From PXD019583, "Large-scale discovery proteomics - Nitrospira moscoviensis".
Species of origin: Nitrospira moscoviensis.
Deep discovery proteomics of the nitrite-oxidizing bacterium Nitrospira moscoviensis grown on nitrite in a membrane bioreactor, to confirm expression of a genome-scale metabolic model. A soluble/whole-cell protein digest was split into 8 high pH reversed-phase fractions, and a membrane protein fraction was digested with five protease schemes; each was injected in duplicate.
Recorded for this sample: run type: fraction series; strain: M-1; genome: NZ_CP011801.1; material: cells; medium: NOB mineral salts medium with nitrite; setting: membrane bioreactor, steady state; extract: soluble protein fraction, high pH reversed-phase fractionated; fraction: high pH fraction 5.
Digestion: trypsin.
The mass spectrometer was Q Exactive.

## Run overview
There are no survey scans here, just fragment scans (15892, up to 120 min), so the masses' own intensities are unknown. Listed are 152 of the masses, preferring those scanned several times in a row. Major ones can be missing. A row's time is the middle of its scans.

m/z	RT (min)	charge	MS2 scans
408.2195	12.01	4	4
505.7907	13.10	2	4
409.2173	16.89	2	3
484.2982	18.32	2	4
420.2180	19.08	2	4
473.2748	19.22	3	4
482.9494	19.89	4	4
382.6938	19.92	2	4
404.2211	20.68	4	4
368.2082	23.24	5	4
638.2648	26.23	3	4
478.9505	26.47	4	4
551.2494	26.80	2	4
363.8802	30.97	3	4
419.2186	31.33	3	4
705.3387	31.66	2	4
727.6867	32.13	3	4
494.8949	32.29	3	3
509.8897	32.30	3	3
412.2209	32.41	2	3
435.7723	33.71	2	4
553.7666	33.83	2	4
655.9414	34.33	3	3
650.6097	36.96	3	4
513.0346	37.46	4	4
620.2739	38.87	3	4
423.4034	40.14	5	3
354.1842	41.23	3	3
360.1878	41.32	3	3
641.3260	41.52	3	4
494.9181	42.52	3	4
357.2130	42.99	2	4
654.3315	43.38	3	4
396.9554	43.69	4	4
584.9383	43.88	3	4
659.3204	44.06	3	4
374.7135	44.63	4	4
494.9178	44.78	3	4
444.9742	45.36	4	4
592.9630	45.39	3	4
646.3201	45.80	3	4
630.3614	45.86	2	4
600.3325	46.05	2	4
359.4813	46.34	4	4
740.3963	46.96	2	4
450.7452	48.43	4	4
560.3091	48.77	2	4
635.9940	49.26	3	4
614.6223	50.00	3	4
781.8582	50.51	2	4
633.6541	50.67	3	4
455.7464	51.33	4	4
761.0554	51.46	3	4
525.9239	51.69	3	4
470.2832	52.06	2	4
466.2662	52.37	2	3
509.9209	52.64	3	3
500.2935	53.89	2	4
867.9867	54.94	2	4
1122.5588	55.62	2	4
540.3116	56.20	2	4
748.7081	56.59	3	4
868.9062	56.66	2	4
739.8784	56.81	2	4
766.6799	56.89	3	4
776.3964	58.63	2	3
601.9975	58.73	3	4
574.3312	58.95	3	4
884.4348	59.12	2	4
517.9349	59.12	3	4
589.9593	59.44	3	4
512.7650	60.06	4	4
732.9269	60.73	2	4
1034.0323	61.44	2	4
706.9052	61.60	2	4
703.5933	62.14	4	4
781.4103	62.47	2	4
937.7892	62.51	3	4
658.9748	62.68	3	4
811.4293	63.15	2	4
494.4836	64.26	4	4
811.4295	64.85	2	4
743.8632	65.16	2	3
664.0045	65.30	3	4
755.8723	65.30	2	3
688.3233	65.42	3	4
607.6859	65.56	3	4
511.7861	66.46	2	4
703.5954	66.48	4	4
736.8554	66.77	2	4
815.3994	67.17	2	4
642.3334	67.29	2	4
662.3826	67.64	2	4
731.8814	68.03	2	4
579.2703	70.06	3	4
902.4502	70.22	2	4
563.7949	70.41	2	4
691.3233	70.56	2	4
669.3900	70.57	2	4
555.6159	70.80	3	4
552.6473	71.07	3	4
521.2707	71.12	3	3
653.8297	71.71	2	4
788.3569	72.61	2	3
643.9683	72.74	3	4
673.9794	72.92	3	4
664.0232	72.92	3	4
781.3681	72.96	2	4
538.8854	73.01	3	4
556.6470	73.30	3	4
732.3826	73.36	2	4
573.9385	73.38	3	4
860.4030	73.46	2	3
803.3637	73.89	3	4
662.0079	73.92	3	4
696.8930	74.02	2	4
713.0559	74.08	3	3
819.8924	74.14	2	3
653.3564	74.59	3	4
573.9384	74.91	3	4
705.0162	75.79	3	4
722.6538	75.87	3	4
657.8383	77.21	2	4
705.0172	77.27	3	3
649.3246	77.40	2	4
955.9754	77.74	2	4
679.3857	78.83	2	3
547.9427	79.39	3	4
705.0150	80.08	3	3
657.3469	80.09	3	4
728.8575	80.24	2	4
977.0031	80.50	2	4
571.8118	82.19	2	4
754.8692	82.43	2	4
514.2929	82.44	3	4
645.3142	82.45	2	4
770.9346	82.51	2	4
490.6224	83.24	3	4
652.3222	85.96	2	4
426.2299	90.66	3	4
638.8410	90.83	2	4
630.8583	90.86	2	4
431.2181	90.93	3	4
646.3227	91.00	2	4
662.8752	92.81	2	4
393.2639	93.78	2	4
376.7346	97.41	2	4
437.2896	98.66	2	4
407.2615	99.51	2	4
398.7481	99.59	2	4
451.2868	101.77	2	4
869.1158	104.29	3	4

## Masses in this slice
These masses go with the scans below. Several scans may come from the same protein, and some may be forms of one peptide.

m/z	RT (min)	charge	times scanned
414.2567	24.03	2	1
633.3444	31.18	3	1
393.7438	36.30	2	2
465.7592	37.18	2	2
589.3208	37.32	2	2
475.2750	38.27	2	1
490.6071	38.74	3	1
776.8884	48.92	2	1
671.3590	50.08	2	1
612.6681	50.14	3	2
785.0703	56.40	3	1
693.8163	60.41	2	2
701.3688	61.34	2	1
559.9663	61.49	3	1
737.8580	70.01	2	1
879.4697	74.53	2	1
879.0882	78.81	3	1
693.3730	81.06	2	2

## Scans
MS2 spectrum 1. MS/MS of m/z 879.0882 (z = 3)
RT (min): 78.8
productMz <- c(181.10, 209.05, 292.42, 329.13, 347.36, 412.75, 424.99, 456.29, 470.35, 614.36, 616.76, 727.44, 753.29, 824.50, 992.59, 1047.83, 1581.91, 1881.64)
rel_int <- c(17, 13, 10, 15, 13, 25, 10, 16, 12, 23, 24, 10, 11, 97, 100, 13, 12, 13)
Explained peaks: internal C[Carbamidomethyl]PA = 329.13, y8++ = 412.75, y4+ = 456.29, y6+ = 614.36, y7+ = 727.44, y8+ = 824.50, y10+ = 992.59
Candidates, best first:
1) VGDGDTGLNTGGM[Oxidation]GAYC[Carbamidomethyl]PAPLGTPALR via the M+1 peak (confidence 0.55)
From: Phosphoribosylamine--glycine ligase (purD, A0A0K2GC88), if the peptide is right

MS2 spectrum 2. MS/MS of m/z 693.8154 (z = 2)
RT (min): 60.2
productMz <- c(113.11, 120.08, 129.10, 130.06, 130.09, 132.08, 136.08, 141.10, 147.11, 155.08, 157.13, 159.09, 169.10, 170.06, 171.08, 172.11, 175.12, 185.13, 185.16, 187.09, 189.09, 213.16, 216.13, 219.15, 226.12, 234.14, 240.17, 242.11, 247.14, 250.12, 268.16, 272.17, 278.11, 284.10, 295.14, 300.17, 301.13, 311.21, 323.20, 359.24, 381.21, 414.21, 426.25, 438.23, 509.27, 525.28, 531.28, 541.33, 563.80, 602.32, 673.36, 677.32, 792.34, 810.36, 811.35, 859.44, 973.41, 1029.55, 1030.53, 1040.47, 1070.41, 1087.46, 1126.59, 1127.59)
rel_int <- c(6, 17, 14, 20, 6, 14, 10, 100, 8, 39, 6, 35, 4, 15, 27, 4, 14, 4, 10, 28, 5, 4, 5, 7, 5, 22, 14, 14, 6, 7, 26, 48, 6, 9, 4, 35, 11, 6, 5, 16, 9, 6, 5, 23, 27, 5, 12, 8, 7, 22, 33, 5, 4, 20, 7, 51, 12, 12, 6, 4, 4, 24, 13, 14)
Explained peaks: imm F = 120.08, y1-H2O+ = 129.10, y1-NH3+ = 130.09, imm Y = 136.08, y1+ = 147.11, imm W = 159.09, y2-H2O+ = 216.13, y2+ = 234.14, a2+ = 272.17, b2+ = 300.17, y3+ = 381.21, b3+ = 414.21, y4+ = 438.23, y5+ = 509.27, y7-H2O+ = 677.32, y8-H2O+ = 792.34, y8+ = 810.36, y9+ = 973.41, y10+ = 1087.46
Candidates, best first:
1) LWNYDGEAGFSK (confidence 0.99)
From: Putative isocitrate dehydrogenase (NADP) (NITMOv2_2966, A0A0K2GEJ0)
Probably mixed in: TSAPGIWAAGDIAR/2 at m/z 693.36, with y1+ = 175.12, b2+ = 189.09, y3+ = 359.24, y5+ = 531.28, y6+ = 602.32, y7+ = 673.36, y8+ = 859.44, y10+ = 1029.55, y11+ = 1126.59

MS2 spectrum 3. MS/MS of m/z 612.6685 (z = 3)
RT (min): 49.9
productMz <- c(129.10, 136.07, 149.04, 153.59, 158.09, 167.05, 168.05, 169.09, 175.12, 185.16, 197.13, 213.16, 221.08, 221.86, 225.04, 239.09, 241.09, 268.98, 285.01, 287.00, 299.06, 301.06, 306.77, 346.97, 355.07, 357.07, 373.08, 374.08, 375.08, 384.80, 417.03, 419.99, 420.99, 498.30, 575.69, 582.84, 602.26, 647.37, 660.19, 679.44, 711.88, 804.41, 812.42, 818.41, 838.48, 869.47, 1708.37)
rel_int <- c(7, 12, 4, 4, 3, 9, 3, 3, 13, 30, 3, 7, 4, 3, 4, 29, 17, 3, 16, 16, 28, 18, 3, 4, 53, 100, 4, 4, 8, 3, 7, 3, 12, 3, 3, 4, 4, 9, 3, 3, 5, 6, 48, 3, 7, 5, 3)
Explained peaks: y1-NH3+ = 158.09, y1+ = 175.12, a2+ = 185.16, b2+ = 213.16, y11++ = 582.84, y12++ = 647.37, y13++ = 711.88, y15++ = 812.42, y8+ = 838.48
Candidates, best first:
1) VISNEEVARPLGLAPDR (confidence 0.90)
From: 3-oxoacyl-[acyl-carrier-protein] synthase 3 (fabH, A0A0K2G958)

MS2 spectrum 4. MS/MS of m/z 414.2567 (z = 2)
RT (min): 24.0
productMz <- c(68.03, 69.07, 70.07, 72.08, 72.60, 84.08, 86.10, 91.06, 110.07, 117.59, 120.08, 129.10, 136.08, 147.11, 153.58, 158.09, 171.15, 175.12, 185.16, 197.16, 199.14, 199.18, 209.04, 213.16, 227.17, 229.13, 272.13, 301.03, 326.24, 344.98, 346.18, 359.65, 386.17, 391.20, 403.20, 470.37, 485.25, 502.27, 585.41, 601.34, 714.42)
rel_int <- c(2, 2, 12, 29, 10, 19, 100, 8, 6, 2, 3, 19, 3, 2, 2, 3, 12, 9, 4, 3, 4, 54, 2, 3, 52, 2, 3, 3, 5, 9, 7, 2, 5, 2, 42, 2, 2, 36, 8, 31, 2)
Explained peaks: imm V = 72.08, imm L/I = 86.10, y1-NH3+ = 158.09, internal VV-CO = 171.15, y1+ = 175.12, internal LV-CO = 185.16, internal VV = 199.14, a2+ = 199.18, internal LV = 213.16, b2+ = 227.17, y3-NH3+ = 272.13, b3+ = 326.24, y4+ = 346.18, y5-NH3+ = 386.17, y5+ = 403.20, y6-NH3+ = 485.25, y6+ = 502.27, y7+ = 601.34, y8+ = 714.42
Candidates, best first:
1) ILVVGGGGR (confidence 0.99)
From: Phosphoribosylamine--glycine ligase (purD, A0A0K2GC88)

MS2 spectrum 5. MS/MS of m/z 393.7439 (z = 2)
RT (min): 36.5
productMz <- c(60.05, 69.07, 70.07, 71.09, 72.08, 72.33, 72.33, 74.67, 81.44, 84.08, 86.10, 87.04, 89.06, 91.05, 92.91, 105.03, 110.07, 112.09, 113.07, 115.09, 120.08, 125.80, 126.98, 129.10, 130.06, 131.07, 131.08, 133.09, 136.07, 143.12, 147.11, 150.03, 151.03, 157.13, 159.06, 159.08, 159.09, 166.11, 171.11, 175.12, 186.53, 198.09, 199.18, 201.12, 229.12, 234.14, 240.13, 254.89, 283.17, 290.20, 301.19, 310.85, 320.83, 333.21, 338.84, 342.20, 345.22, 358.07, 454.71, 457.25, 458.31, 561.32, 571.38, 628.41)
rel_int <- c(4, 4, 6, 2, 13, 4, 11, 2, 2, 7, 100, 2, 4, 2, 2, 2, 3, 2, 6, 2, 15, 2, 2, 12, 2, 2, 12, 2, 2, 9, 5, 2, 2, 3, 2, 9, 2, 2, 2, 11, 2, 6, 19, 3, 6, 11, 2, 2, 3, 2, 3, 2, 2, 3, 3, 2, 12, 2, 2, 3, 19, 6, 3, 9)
Explained peaks: imm S = 60.05, imm L/I = 86.10, imm R-NH3 = 112.09, a2+ = 131.08, internal GI-CO = 143.12, b2+ = 159.08, internal GI = 171.11, y1+ = 175.12, b3-H2O+ = 198.09, y3+ = 345.22, y4+ = 458.31, y5+ = 571.38, y6+ = 628.41
Candidates, best first:
1) ASGILGIR (confidence 0.95)
From: 3-oxoacyl-[acyl-carrier-protein] synthase 3 (fabH, A0A0K2G958)

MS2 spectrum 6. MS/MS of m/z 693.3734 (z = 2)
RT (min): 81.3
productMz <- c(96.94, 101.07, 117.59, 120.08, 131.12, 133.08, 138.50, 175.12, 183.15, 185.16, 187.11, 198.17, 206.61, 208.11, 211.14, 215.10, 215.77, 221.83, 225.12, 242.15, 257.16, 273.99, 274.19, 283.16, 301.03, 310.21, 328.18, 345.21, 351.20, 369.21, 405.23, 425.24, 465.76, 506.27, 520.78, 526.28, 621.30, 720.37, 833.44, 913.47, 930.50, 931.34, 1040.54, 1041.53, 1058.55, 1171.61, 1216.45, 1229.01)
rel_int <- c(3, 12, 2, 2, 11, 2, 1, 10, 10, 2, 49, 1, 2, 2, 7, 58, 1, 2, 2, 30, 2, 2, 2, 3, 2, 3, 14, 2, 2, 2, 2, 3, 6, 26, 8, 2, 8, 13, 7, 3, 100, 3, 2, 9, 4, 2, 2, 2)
Explained peaks: imm Q = 101.07, y1+ = 175.12, internal PI-CO = 183.15, a2+ = 187.11, internal PI = 211.14, b2+ = 215.10, internal LQ = 242.15, y2-NH3+ = 257.16, y2+ = 274.19, internal PIV = 310.21, b3+ = 328.18, y3+ = 405.23, y8++ = 465.76, y4+ = 506.27, y9-H2O++ = 520.78, internal PIVDT = 526.28, y5+ = 621.30, y6+ = 720.37, y8-NH3+ = 913.47, y8+ = 930.50, y9-H2O+ = 1040.54, y9-NH3+ = 1041.53
Candidates, best first:
1) DVLQPIVDTMVR (confidence 0.99)
From: Phosphoribosylamine--glycine ligase (purD, A0A0K2GC88)

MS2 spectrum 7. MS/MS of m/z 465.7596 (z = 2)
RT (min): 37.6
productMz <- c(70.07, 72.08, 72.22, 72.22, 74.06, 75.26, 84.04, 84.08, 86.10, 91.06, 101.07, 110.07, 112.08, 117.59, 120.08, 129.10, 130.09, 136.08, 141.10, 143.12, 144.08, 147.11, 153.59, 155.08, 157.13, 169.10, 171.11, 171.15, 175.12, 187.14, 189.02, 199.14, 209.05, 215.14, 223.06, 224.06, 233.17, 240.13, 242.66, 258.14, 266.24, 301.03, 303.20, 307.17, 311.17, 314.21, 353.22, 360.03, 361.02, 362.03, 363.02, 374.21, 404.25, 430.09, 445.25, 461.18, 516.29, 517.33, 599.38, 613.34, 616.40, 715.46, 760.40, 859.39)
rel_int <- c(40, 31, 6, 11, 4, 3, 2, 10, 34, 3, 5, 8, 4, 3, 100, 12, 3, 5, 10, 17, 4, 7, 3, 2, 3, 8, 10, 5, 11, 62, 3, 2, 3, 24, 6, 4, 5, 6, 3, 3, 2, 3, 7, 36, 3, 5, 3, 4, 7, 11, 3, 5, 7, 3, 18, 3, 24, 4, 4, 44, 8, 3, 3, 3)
Explained peaks: imm P = 70.07, imm Q-NH3 = 84.04, imm L/I = 86.10, imm Q = 101.07, imm F = 120.08, internal PA-CO = 141.10, a2+ = 143.12, internal PA = 169.10, b2+ = 171.11, y1+ = 175.12, internal PAA = 240.13, y6++ = 307.17, internal PAAA = 311.17, y3+ = 374.21, y4+ = 445.25, y5+ = 516.29, y6+ = 613.34, y7+ = 760.40
Candidates, best first:
1) GLFPAAAQR (confidence 0.99)
From: Csm6 6H domain-containing protein (NITMOv2_4618, A0A0K2GJ71)

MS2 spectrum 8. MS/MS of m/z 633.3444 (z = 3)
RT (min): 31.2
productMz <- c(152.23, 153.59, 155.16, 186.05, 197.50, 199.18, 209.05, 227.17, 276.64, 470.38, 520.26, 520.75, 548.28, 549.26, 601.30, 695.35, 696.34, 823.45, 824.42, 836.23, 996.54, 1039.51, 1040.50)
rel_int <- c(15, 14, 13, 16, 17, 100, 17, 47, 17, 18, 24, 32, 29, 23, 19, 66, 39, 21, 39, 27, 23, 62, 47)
Explained peaks: nothing assigned
Candidates, best first: unidentified

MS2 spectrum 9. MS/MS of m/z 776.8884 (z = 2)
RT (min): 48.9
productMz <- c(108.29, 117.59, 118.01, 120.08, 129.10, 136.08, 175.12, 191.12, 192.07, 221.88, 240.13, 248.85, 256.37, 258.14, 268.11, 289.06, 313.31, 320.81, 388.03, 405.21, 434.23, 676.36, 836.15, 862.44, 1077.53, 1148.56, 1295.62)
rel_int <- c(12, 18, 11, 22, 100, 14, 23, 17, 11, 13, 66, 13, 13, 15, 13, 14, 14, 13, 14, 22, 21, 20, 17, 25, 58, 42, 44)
Explained peaks: imm F = 120.08, y1+ = 175.12, b2-H2O+ = 240.13, b2+ = 258.14, b3+ = 405.21, y4+ = 434.23, y6+ = 676.36, y7+ = 862.44, y9+ = 1077.53, y10+ = 1148.56, y11+ = 1295.62
Candidates, best first:
1) EKFATNWELSTAR (confidence 0.99)
From: OmpA-like domain-containing protein (NITMOv2_2507, A0A0K2GD97)

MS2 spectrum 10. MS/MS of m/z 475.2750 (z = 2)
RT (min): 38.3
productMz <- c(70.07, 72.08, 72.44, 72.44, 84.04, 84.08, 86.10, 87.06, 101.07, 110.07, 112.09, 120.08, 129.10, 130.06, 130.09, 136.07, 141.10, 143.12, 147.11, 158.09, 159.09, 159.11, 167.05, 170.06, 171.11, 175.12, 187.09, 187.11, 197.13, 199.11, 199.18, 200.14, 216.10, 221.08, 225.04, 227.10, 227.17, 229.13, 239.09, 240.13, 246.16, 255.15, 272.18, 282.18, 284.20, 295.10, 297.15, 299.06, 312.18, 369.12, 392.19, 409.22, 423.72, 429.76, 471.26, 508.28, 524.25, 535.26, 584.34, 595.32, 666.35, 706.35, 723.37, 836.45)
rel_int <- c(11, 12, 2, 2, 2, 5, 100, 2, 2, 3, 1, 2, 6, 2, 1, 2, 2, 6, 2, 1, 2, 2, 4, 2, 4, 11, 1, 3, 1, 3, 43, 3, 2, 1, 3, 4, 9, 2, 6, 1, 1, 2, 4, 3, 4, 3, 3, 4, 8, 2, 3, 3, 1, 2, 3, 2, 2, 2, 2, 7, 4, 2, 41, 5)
Explained peaks: imm V = 72.08, imm L/I = 86.10, imm R-NH3 = 112.09, imm Y = 136.07, internal LG-CO = 143.12, y1-NH3+ = 158.09, internal SV-CO = 159.11, internal LG = 171.11, y1+ = 175.12, internal SV = 187.11, a2+ = 199.18, internal GAS = 216.10, b2+ = 227.17, y2-NH3+ = 229.13, y2+ = 246.16, b3+ = 284.20, y3-NH3+ = 392.19, y3+ = 409.22, y4+ = 508.28, y5+ = 595.32, y6+ = 666.35, y7-NH3+ = 706.35, y7+ = 723.37, y8+ = 836.45
Candidates, best first:
1) LLGASVYAR (confidence 0.99)
From: Arginine--tRNA ligase (argS, A0A0K2GGE3)

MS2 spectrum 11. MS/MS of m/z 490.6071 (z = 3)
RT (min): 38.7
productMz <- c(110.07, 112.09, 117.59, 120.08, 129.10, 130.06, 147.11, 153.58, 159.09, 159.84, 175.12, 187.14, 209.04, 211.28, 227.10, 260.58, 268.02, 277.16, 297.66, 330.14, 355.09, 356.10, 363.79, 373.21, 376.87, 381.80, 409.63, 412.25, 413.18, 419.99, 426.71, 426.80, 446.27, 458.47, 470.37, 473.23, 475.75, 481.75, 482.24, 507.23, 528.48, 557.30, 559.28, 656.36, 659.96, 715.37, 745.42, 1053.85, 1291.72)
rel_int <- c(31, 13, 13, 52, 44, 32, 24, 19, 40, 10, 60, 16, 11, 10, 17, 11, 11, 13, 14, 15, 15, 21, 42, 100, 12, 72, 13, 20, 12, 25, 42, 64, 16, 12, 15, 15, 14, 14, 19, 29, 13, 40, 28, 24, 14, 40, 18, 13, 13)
Explained peaks: y1-H2O+ = 129.10, y2-NH3++ = 130.06, y1+ = 147.11, imm W = 159.09, internal SGGQ = 330.14, y3+ = 373.21, internal WPE = 413.18, b6+ = 557.30, y4+ = 559.28, b7+ = 656.36, y6+ = 715.37
Candidates, best first:
1) KVSGGQVVGVWPEK (confidence 0.90)
From: 3-dehydroquinate synthase (aroB, A0A0K2G9M9)

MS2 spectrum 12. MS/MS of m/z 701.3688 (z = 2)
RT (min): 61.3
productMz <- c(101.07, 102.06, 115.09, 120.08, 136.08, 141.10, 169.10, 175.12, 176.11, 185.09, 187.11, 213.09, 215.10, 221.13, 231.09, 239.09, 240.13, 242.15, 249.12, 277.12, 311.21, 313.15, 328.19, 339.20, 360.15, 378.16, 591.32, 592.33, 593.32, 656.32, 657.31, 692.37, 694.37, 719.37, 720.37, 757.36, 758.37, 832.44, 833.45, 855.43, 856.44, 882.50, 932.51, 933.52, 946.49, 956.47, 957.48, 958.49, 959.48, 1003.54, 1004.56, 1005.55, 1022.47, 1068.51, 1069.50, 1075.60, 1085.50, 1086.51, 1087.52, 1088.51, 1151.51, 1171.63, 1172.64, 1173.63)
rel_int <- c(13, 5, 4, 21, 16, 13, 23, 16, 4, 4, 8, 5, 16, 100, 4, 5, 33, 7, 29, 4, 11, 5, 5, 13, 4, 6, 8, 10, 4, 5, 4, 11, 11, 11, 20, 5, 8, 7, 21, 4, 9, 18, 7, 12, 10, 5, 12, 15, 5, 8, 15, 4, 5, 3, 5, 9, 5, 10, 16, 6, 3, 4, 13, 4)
Against scan 6, the neutral mass is about 15.99 Da heavier. Shared peaks include that scan's b2+, b3+ and y1+. Moved by the same mass: that scan's y8+ to 946.49.
Explained peaks: imm Q = 101.07, y1+ = 175.12, a2+ = 187.11, b2+ = 215.10, b3+ = 328.19, prec-H2O++ = 692.37, y7-NH3+ = 832.44, y8-CH4SO+ = 882.50, y8+ = 946.49
Candidates, best first:
1) DVLQPIVDTM[Oxidation]VR (confidence 0.80)
2) DVLQP[Oxidation]IVDTMVR (confidence 0.05)
From: Phosphoribosylamine--glycine ligase (purD, A0A0K2GC88)

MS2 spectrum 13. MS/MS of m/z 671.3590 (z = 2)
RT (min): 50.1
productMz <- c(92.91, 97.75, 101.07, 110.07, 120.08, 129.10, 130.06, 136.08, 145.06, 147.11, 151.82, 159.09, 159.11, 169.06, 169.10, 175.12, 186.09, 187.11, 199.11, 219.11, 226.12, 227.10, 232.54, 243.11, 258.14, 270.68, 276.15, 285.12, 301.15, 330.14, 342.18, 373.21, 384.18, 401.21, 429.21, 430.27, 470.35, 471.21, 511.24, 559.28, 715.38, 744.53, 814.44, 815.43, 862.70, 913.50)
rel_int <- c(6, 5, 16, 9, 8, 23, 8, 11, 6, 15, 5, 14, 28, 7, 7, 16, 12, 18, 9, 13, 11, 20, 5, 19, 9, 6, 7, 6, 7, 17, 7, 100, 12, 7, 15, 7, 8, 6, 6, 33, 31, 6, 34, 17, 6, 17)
Against scan 11, the neutral mass is about 128.10 Da lighter. The peaks in common include that scan's y1+, y3+, y4+ and y6+. Shifted by that mass: scan 11's b6+ to 429.21 (b5+ here).
Explained peaks: imm Q = 101.07, y1-H2O+ = 129.10, internal SG = 145.06, y1+ = 147.11, imm W = 159.09, a2+ = 159.11, b2-H2O+ = 169.10, internal GQ = 186.09, b2+ = 187.11, internal PE-CO = 199.11, b3-H2O+ = 226.12, internal PE = 227.10, internal GGQ = 243.11, y2-H2O+ = 258.14, y2+ = 276.15, b4+ = 301.15, internal SGGQ = 330.14, internal GGQV = 342.18, y3+ = 373.21, a5+ = 401.21, b5+ = 429.21, b6-NH3+ = 511.24, y4+ = 559.28, y6+ = 715.38, y7+ = 814.44
Candidates, best first:
1) VSGGQVVGVWPEK (confidence 0.99)
From: 3-dehydroquinate synthase (aroB, A0A0K2G9M9)

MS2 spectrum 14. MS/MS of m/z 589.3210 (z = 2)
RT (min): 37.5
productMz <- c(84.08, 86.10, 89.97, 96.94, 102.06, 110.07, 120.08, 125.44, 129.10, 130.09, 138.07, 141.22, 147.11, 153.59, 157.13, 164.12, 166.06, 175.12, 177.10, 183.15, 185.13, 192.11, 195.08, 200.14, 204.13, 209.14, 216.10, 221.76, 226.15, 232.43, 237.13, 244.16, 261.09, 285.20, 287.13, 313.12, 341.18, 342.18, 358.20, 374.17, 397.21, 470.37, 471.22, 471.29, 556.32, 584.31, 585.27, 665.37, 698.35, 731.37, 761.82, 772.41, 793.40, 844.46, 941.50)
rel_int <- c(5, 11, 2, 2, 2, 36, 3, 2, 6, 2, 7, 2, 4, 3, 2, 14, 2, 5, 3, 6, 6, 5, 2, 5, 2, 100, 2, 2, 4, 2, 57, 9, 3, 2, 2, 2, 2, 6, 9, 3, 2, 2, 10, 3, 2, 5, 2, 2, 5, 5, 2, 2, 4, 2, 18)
Explained peaks: imm K-NH3 = 84.08, imm L/I = 86.10, imm E = 102.06, imm H = 110.07, y1-H2O+ = 129.10, y1-NH3+ = 130.09, y1+ = 147.11, a2+ = 209.14, y2-H2O+ = 226.15, b2+ = 237.13, y2+ = 244.16, internal ME = 261.09, y3-NH3+ = 341.18, internal PLM = 342.18, y3+ = 358.20, internal LME = 374.17, internal PLME = 471.22, y4+ = 471.29, internal PLMEL = 584.31, internal PLMELN = 698.35, y6+ = 731.37, y7+ = 844.46, y8+ = 941.50
Candidates, best first:
1) HVPLMELNPK (confidence 0.99)
From: Putative polysaccharide biosynthesis protein EpsC (epsC, A0A0K2GFY8)

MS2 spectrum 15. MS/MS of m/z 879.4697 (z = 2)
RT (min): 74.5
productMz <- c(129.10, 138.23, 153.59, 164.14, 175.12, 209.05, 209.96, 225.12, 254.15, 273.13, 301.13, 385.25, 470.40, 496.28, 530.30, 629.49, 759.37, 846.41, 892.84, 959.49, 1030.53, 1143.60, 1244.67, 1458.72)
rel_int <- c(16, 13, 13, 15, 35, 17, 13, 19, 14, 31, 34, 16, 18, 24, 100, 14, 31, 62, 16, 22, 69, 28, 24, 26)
Explained peaks: y1+ = 175.12, b2-H2O+ = 225.12, b5-H2O+ = 496.28, y6+ = 530.30, y9+ = 759.37, y10+ = 846.41, y11+ = 959.49, y12+ = 1030.53, y13+ = 1143.60, y14+ = 1244.67
Candidates, best first:
1) ELGLTTIALSGGN[Deamidated]GGAVAR (confidence 0.90)
From: Phosphoheptose isomerase (gmhA, A0A088ND31)

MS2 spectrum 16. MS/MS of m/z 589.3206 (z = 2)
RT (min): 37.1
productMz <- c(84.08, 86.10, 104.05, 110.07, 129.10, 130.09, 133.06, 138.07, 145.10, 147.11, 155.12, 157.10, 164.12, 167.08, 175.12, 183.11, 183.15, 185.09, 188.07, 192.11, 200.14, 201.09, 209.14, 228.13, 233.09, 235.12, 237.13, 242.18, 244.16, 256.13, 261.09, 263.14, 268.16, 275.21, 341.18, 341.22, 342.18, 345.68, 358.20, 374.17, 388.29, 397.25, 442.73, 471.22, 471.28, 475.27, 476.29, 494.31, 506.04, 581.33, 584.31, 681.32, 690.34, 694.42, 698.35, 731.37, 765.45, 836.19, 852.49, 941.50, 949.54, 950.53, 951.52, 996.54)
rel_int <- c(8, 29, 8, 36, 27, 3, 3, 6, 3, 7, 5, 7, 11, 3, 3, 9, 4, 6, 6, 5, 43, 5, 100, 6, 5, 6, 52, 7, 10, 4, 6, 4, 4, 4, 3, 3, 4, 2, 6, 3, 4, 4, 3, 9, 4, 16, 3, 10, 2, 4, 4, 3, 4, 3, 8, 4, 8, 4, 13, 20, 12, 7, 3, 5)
The same precursor as scan 14 and at about the same time. The peaks in common include scan 14's b2+, y1+, y2+, y3+, y4+, y6+ and y8+.
Explained peaks: imm K-NH3 = 84.08, imm L/I = 86.10, imm M = 104.05, imm H = 110.07, y1-H2O+ = 129.10, y1-NH3+ = 130.09, y1+ = 147.11, internal LN-CO = 200.14, a2+ = 209.14, internal LN = 228.13, internal ME-CO = 233.09, b2+ = 237.13, y2+ = 244.16, internal ME = 261.09, y3-NH3+ = 341.18, internal PLM = 342.18, y3+ = 358.20, internal LME = 374.17, internal PLME = 471.22, y4+ = 471.28, internal PLMEL = 584.31, internal PLMELN = 698.35, y6+ = 731.37, y8+ = 941.50
Candidates, best first:
1) HVPLMELNPK (confidence 0.99)
From: Putative polysaccharide biosynthesis protein EpsC (epsC, A0A0K2GFY8)

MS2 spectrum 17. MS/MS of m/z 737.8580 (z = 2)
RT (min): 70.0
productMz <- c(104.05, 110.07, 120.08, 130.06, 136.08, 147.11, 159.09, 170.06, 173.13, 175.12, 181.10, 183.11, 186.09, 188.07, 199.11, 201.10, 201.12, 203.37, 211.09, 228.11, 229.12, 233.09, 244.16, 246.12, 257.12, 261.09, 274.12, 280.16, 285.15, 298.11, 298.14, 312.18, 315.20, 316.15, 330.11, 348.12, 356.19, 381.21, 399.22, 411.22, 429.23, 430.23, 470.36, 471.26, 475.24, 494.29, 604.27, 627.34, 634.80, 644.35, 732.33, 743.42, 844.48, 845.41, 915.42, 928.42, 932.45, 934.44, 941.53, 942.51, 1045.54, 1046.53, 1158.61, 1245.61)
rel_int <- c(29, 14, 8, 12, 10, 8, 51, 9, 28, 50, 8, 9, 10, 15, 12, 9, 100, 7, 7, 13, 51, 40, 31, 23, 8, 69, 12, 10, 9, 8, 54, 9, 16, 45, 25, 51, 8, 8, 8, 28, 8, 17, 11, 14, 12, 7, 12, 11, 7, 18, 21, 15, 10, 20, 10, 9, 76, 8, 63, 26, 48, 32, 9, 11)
Explained peaks: imm M = 104.05, y1+ = 147.11, imm W = 159.09, a2+ = 233.09, y2+ = 244.16, b2+ = 261.09, y3+ = 315.20, b3-H2O+ = 330.11, b3+ = 348.12, internal PTVT = 399.22, y4+ = 430.23, y9++ = 471.26, y6-NH3+ = 627.34, y7+ = 743.42, y8+ = 844.48, y9+ = 941.53
Candidates, best first:
1) MESWPTVTLDAPK (confidence 0.90)
From: Arginine--tRNA ligase (argS, A0A0K2GGE3)
Probably mixed in: DLSILSLQEYHR/2 at m/z 737.38, with y1+ = 175.12, b2+ = 229.12, y2+ = 312.18, b3+ = 316.15, y3+ = 475.24, y7+ = 932.45, y8+ = 1045.54

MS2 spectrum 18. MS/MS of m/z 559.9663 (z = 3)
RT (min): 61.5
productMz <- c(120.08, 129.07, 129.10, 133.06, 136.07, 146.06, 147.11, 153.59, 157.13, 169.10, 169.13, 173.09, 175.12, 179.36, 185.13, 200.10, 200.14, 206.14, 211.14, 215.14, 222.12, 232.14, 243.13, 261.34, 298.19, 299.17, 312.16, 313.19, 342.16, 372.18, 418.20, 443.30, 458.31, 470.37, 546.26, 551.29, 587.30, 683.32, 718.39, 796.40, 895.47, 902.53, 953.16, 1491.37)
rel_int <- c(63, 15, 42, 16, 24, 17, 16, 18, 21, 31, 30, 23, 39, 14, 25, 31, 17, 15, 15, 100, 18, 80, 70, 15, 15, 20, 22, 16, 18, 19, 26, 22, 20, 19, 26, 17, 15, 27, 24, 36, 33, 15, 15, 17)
Explained peaks: internal LA-CO = 157.13, y1+ = 175.12, internal LA = 185.13, internal AQ = 200.10, a2+ = 215.14, y2+ = 232.14, b2+ = 243.13, internal LAQ = 313.19, y6++ = 342.16, b3+ = 372.18, y4+ = 418.20, y5+ = 546.26, y6+ = 683.32, y13++ = 718.39, y7+ = 796.40, y8+ = 895.47
Candidates, best first:
1) LEELAQVVLHQAN[Deamidated]GR (confidence 0.99)
From: 3-oxoacyl-[acyl-carrier-protein] synthase 3 (fabH, A0A0K2G958)

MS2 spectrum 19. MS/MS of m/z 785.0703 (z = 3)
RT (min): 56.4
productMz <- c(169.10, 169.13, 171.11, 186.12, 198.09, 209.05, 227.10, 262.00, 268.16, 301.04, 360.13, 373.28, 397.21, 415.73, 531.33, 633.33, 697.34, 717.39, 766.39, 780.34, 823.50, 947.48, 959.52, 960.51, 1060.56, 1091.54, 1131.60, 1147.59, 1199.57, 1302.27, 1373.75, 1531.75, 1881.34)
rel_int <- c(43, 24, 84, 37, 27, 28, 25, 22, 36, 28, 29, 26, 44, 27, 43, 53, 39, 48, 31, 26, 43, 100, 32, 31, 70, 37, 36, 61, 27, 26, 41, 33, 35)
Explained peaks: b2+ = 171.11, internal AGC[Carbamidomethyl]A = 360.13, y3+ = 373.28, internal PADHVL = 633.33, y9+ = 959.52, y10+ = 1060.56, b11+ = 1091.54, y11+ = 1147.59, y13+ = 1373.75
Candidates, best first:
1) VAGC[Carbamidomethyl]APADHVLISTNGSQAELIK via the M+2 peak (confidence 0.90)
From: mannose-1-phosphate guanylyltransferase (cpsB, A0A0K2GG84)

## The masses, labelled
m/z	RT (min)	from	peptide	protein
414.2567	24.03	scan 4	ILVVGGGGR	purD
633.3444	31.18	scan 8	unknown	-
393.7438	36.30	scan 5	ASGILGIR	fabH
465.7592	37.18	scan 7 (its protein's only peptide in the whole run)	GLFPAAAQR	Csm6 6H domain-containing protein (A0A0K2GJ71) (rests on one peptide)
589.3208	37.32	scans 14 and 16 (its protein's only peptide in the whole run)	HVPLMELNPK	epsC (rests on one peptide)
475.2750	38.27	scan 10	LLGASVYAR	argS
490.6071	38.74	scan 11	KVSGGQVVGVWPEK	aroB
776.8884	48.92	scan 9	EKFATNWELSTAR	OmpA-like domain-containing protein (A0A0K2GD97)
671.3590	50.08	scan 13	VSGGQVVGVWPEK	aroB
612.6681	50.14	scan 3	VISNEEVARPLGLAPDR	fabH
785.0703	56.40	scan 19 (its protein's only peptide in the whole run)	VAGC[Carbamidomethyl]APADHVLISTNGSQAELIK via the M+2 peak	cpsB (rests on one peptide)
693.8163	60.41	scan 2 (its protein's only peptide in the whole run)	LWNYDGEAGFSK	Putative isocitrate dehydrogenase (NADP) (A0A0K2GEJ0) (rests on one peptide)
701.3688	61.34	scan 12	DVLQPIVDTM[Oxidation]VR (site uncertain)	purD
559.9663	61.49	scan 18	LEELAQVVLHQAN[Deamidated]GR	fabH
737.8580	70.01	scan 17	MESWPTVTLDAPK	argS
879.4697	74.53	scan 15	ELGLTTIALSGGN[Deamidated]GGAVAR	gmhA
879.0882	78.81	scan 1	VGDGDTGLNTGGM[Oxidation]GAYC[Carbamidomethyl]PAPLGTPALR via the M+1 peak (uncertain)	purD, if the peptide is right
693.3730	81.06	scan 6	DVLQPIVDTMVR	purD

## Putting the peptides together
- Scans 3, 5 and 18: 3 peptides of 3-oxoacyl-[acyl-carrier-protein] synthase 3 (fabH, A0A0K2G958). These scans cover residues 17-33, 177-184 and 248-262 of its 330 residues.
- Scans 4, 6 and 12: 2 peptides of Phosphoribosylamine--glycine ligase (purD, A0A0K2GC88). These scans cover residues 3-11 and 248-259 of its 424 residues. Scan 1 may belong here too.
- Scans 10 and 17: 2 peptides of Arginine--tRNA ligase (argS, A0A0K2GGE3). These scans cover residues 32-44 and 183-191 of its 576 residues.
- Scans 11 and 13: 2 peptides of 3-dehydroquinate synthase (aroB, A0A0K2G9M9). These scans cover residues 327-340 of its 376 residues.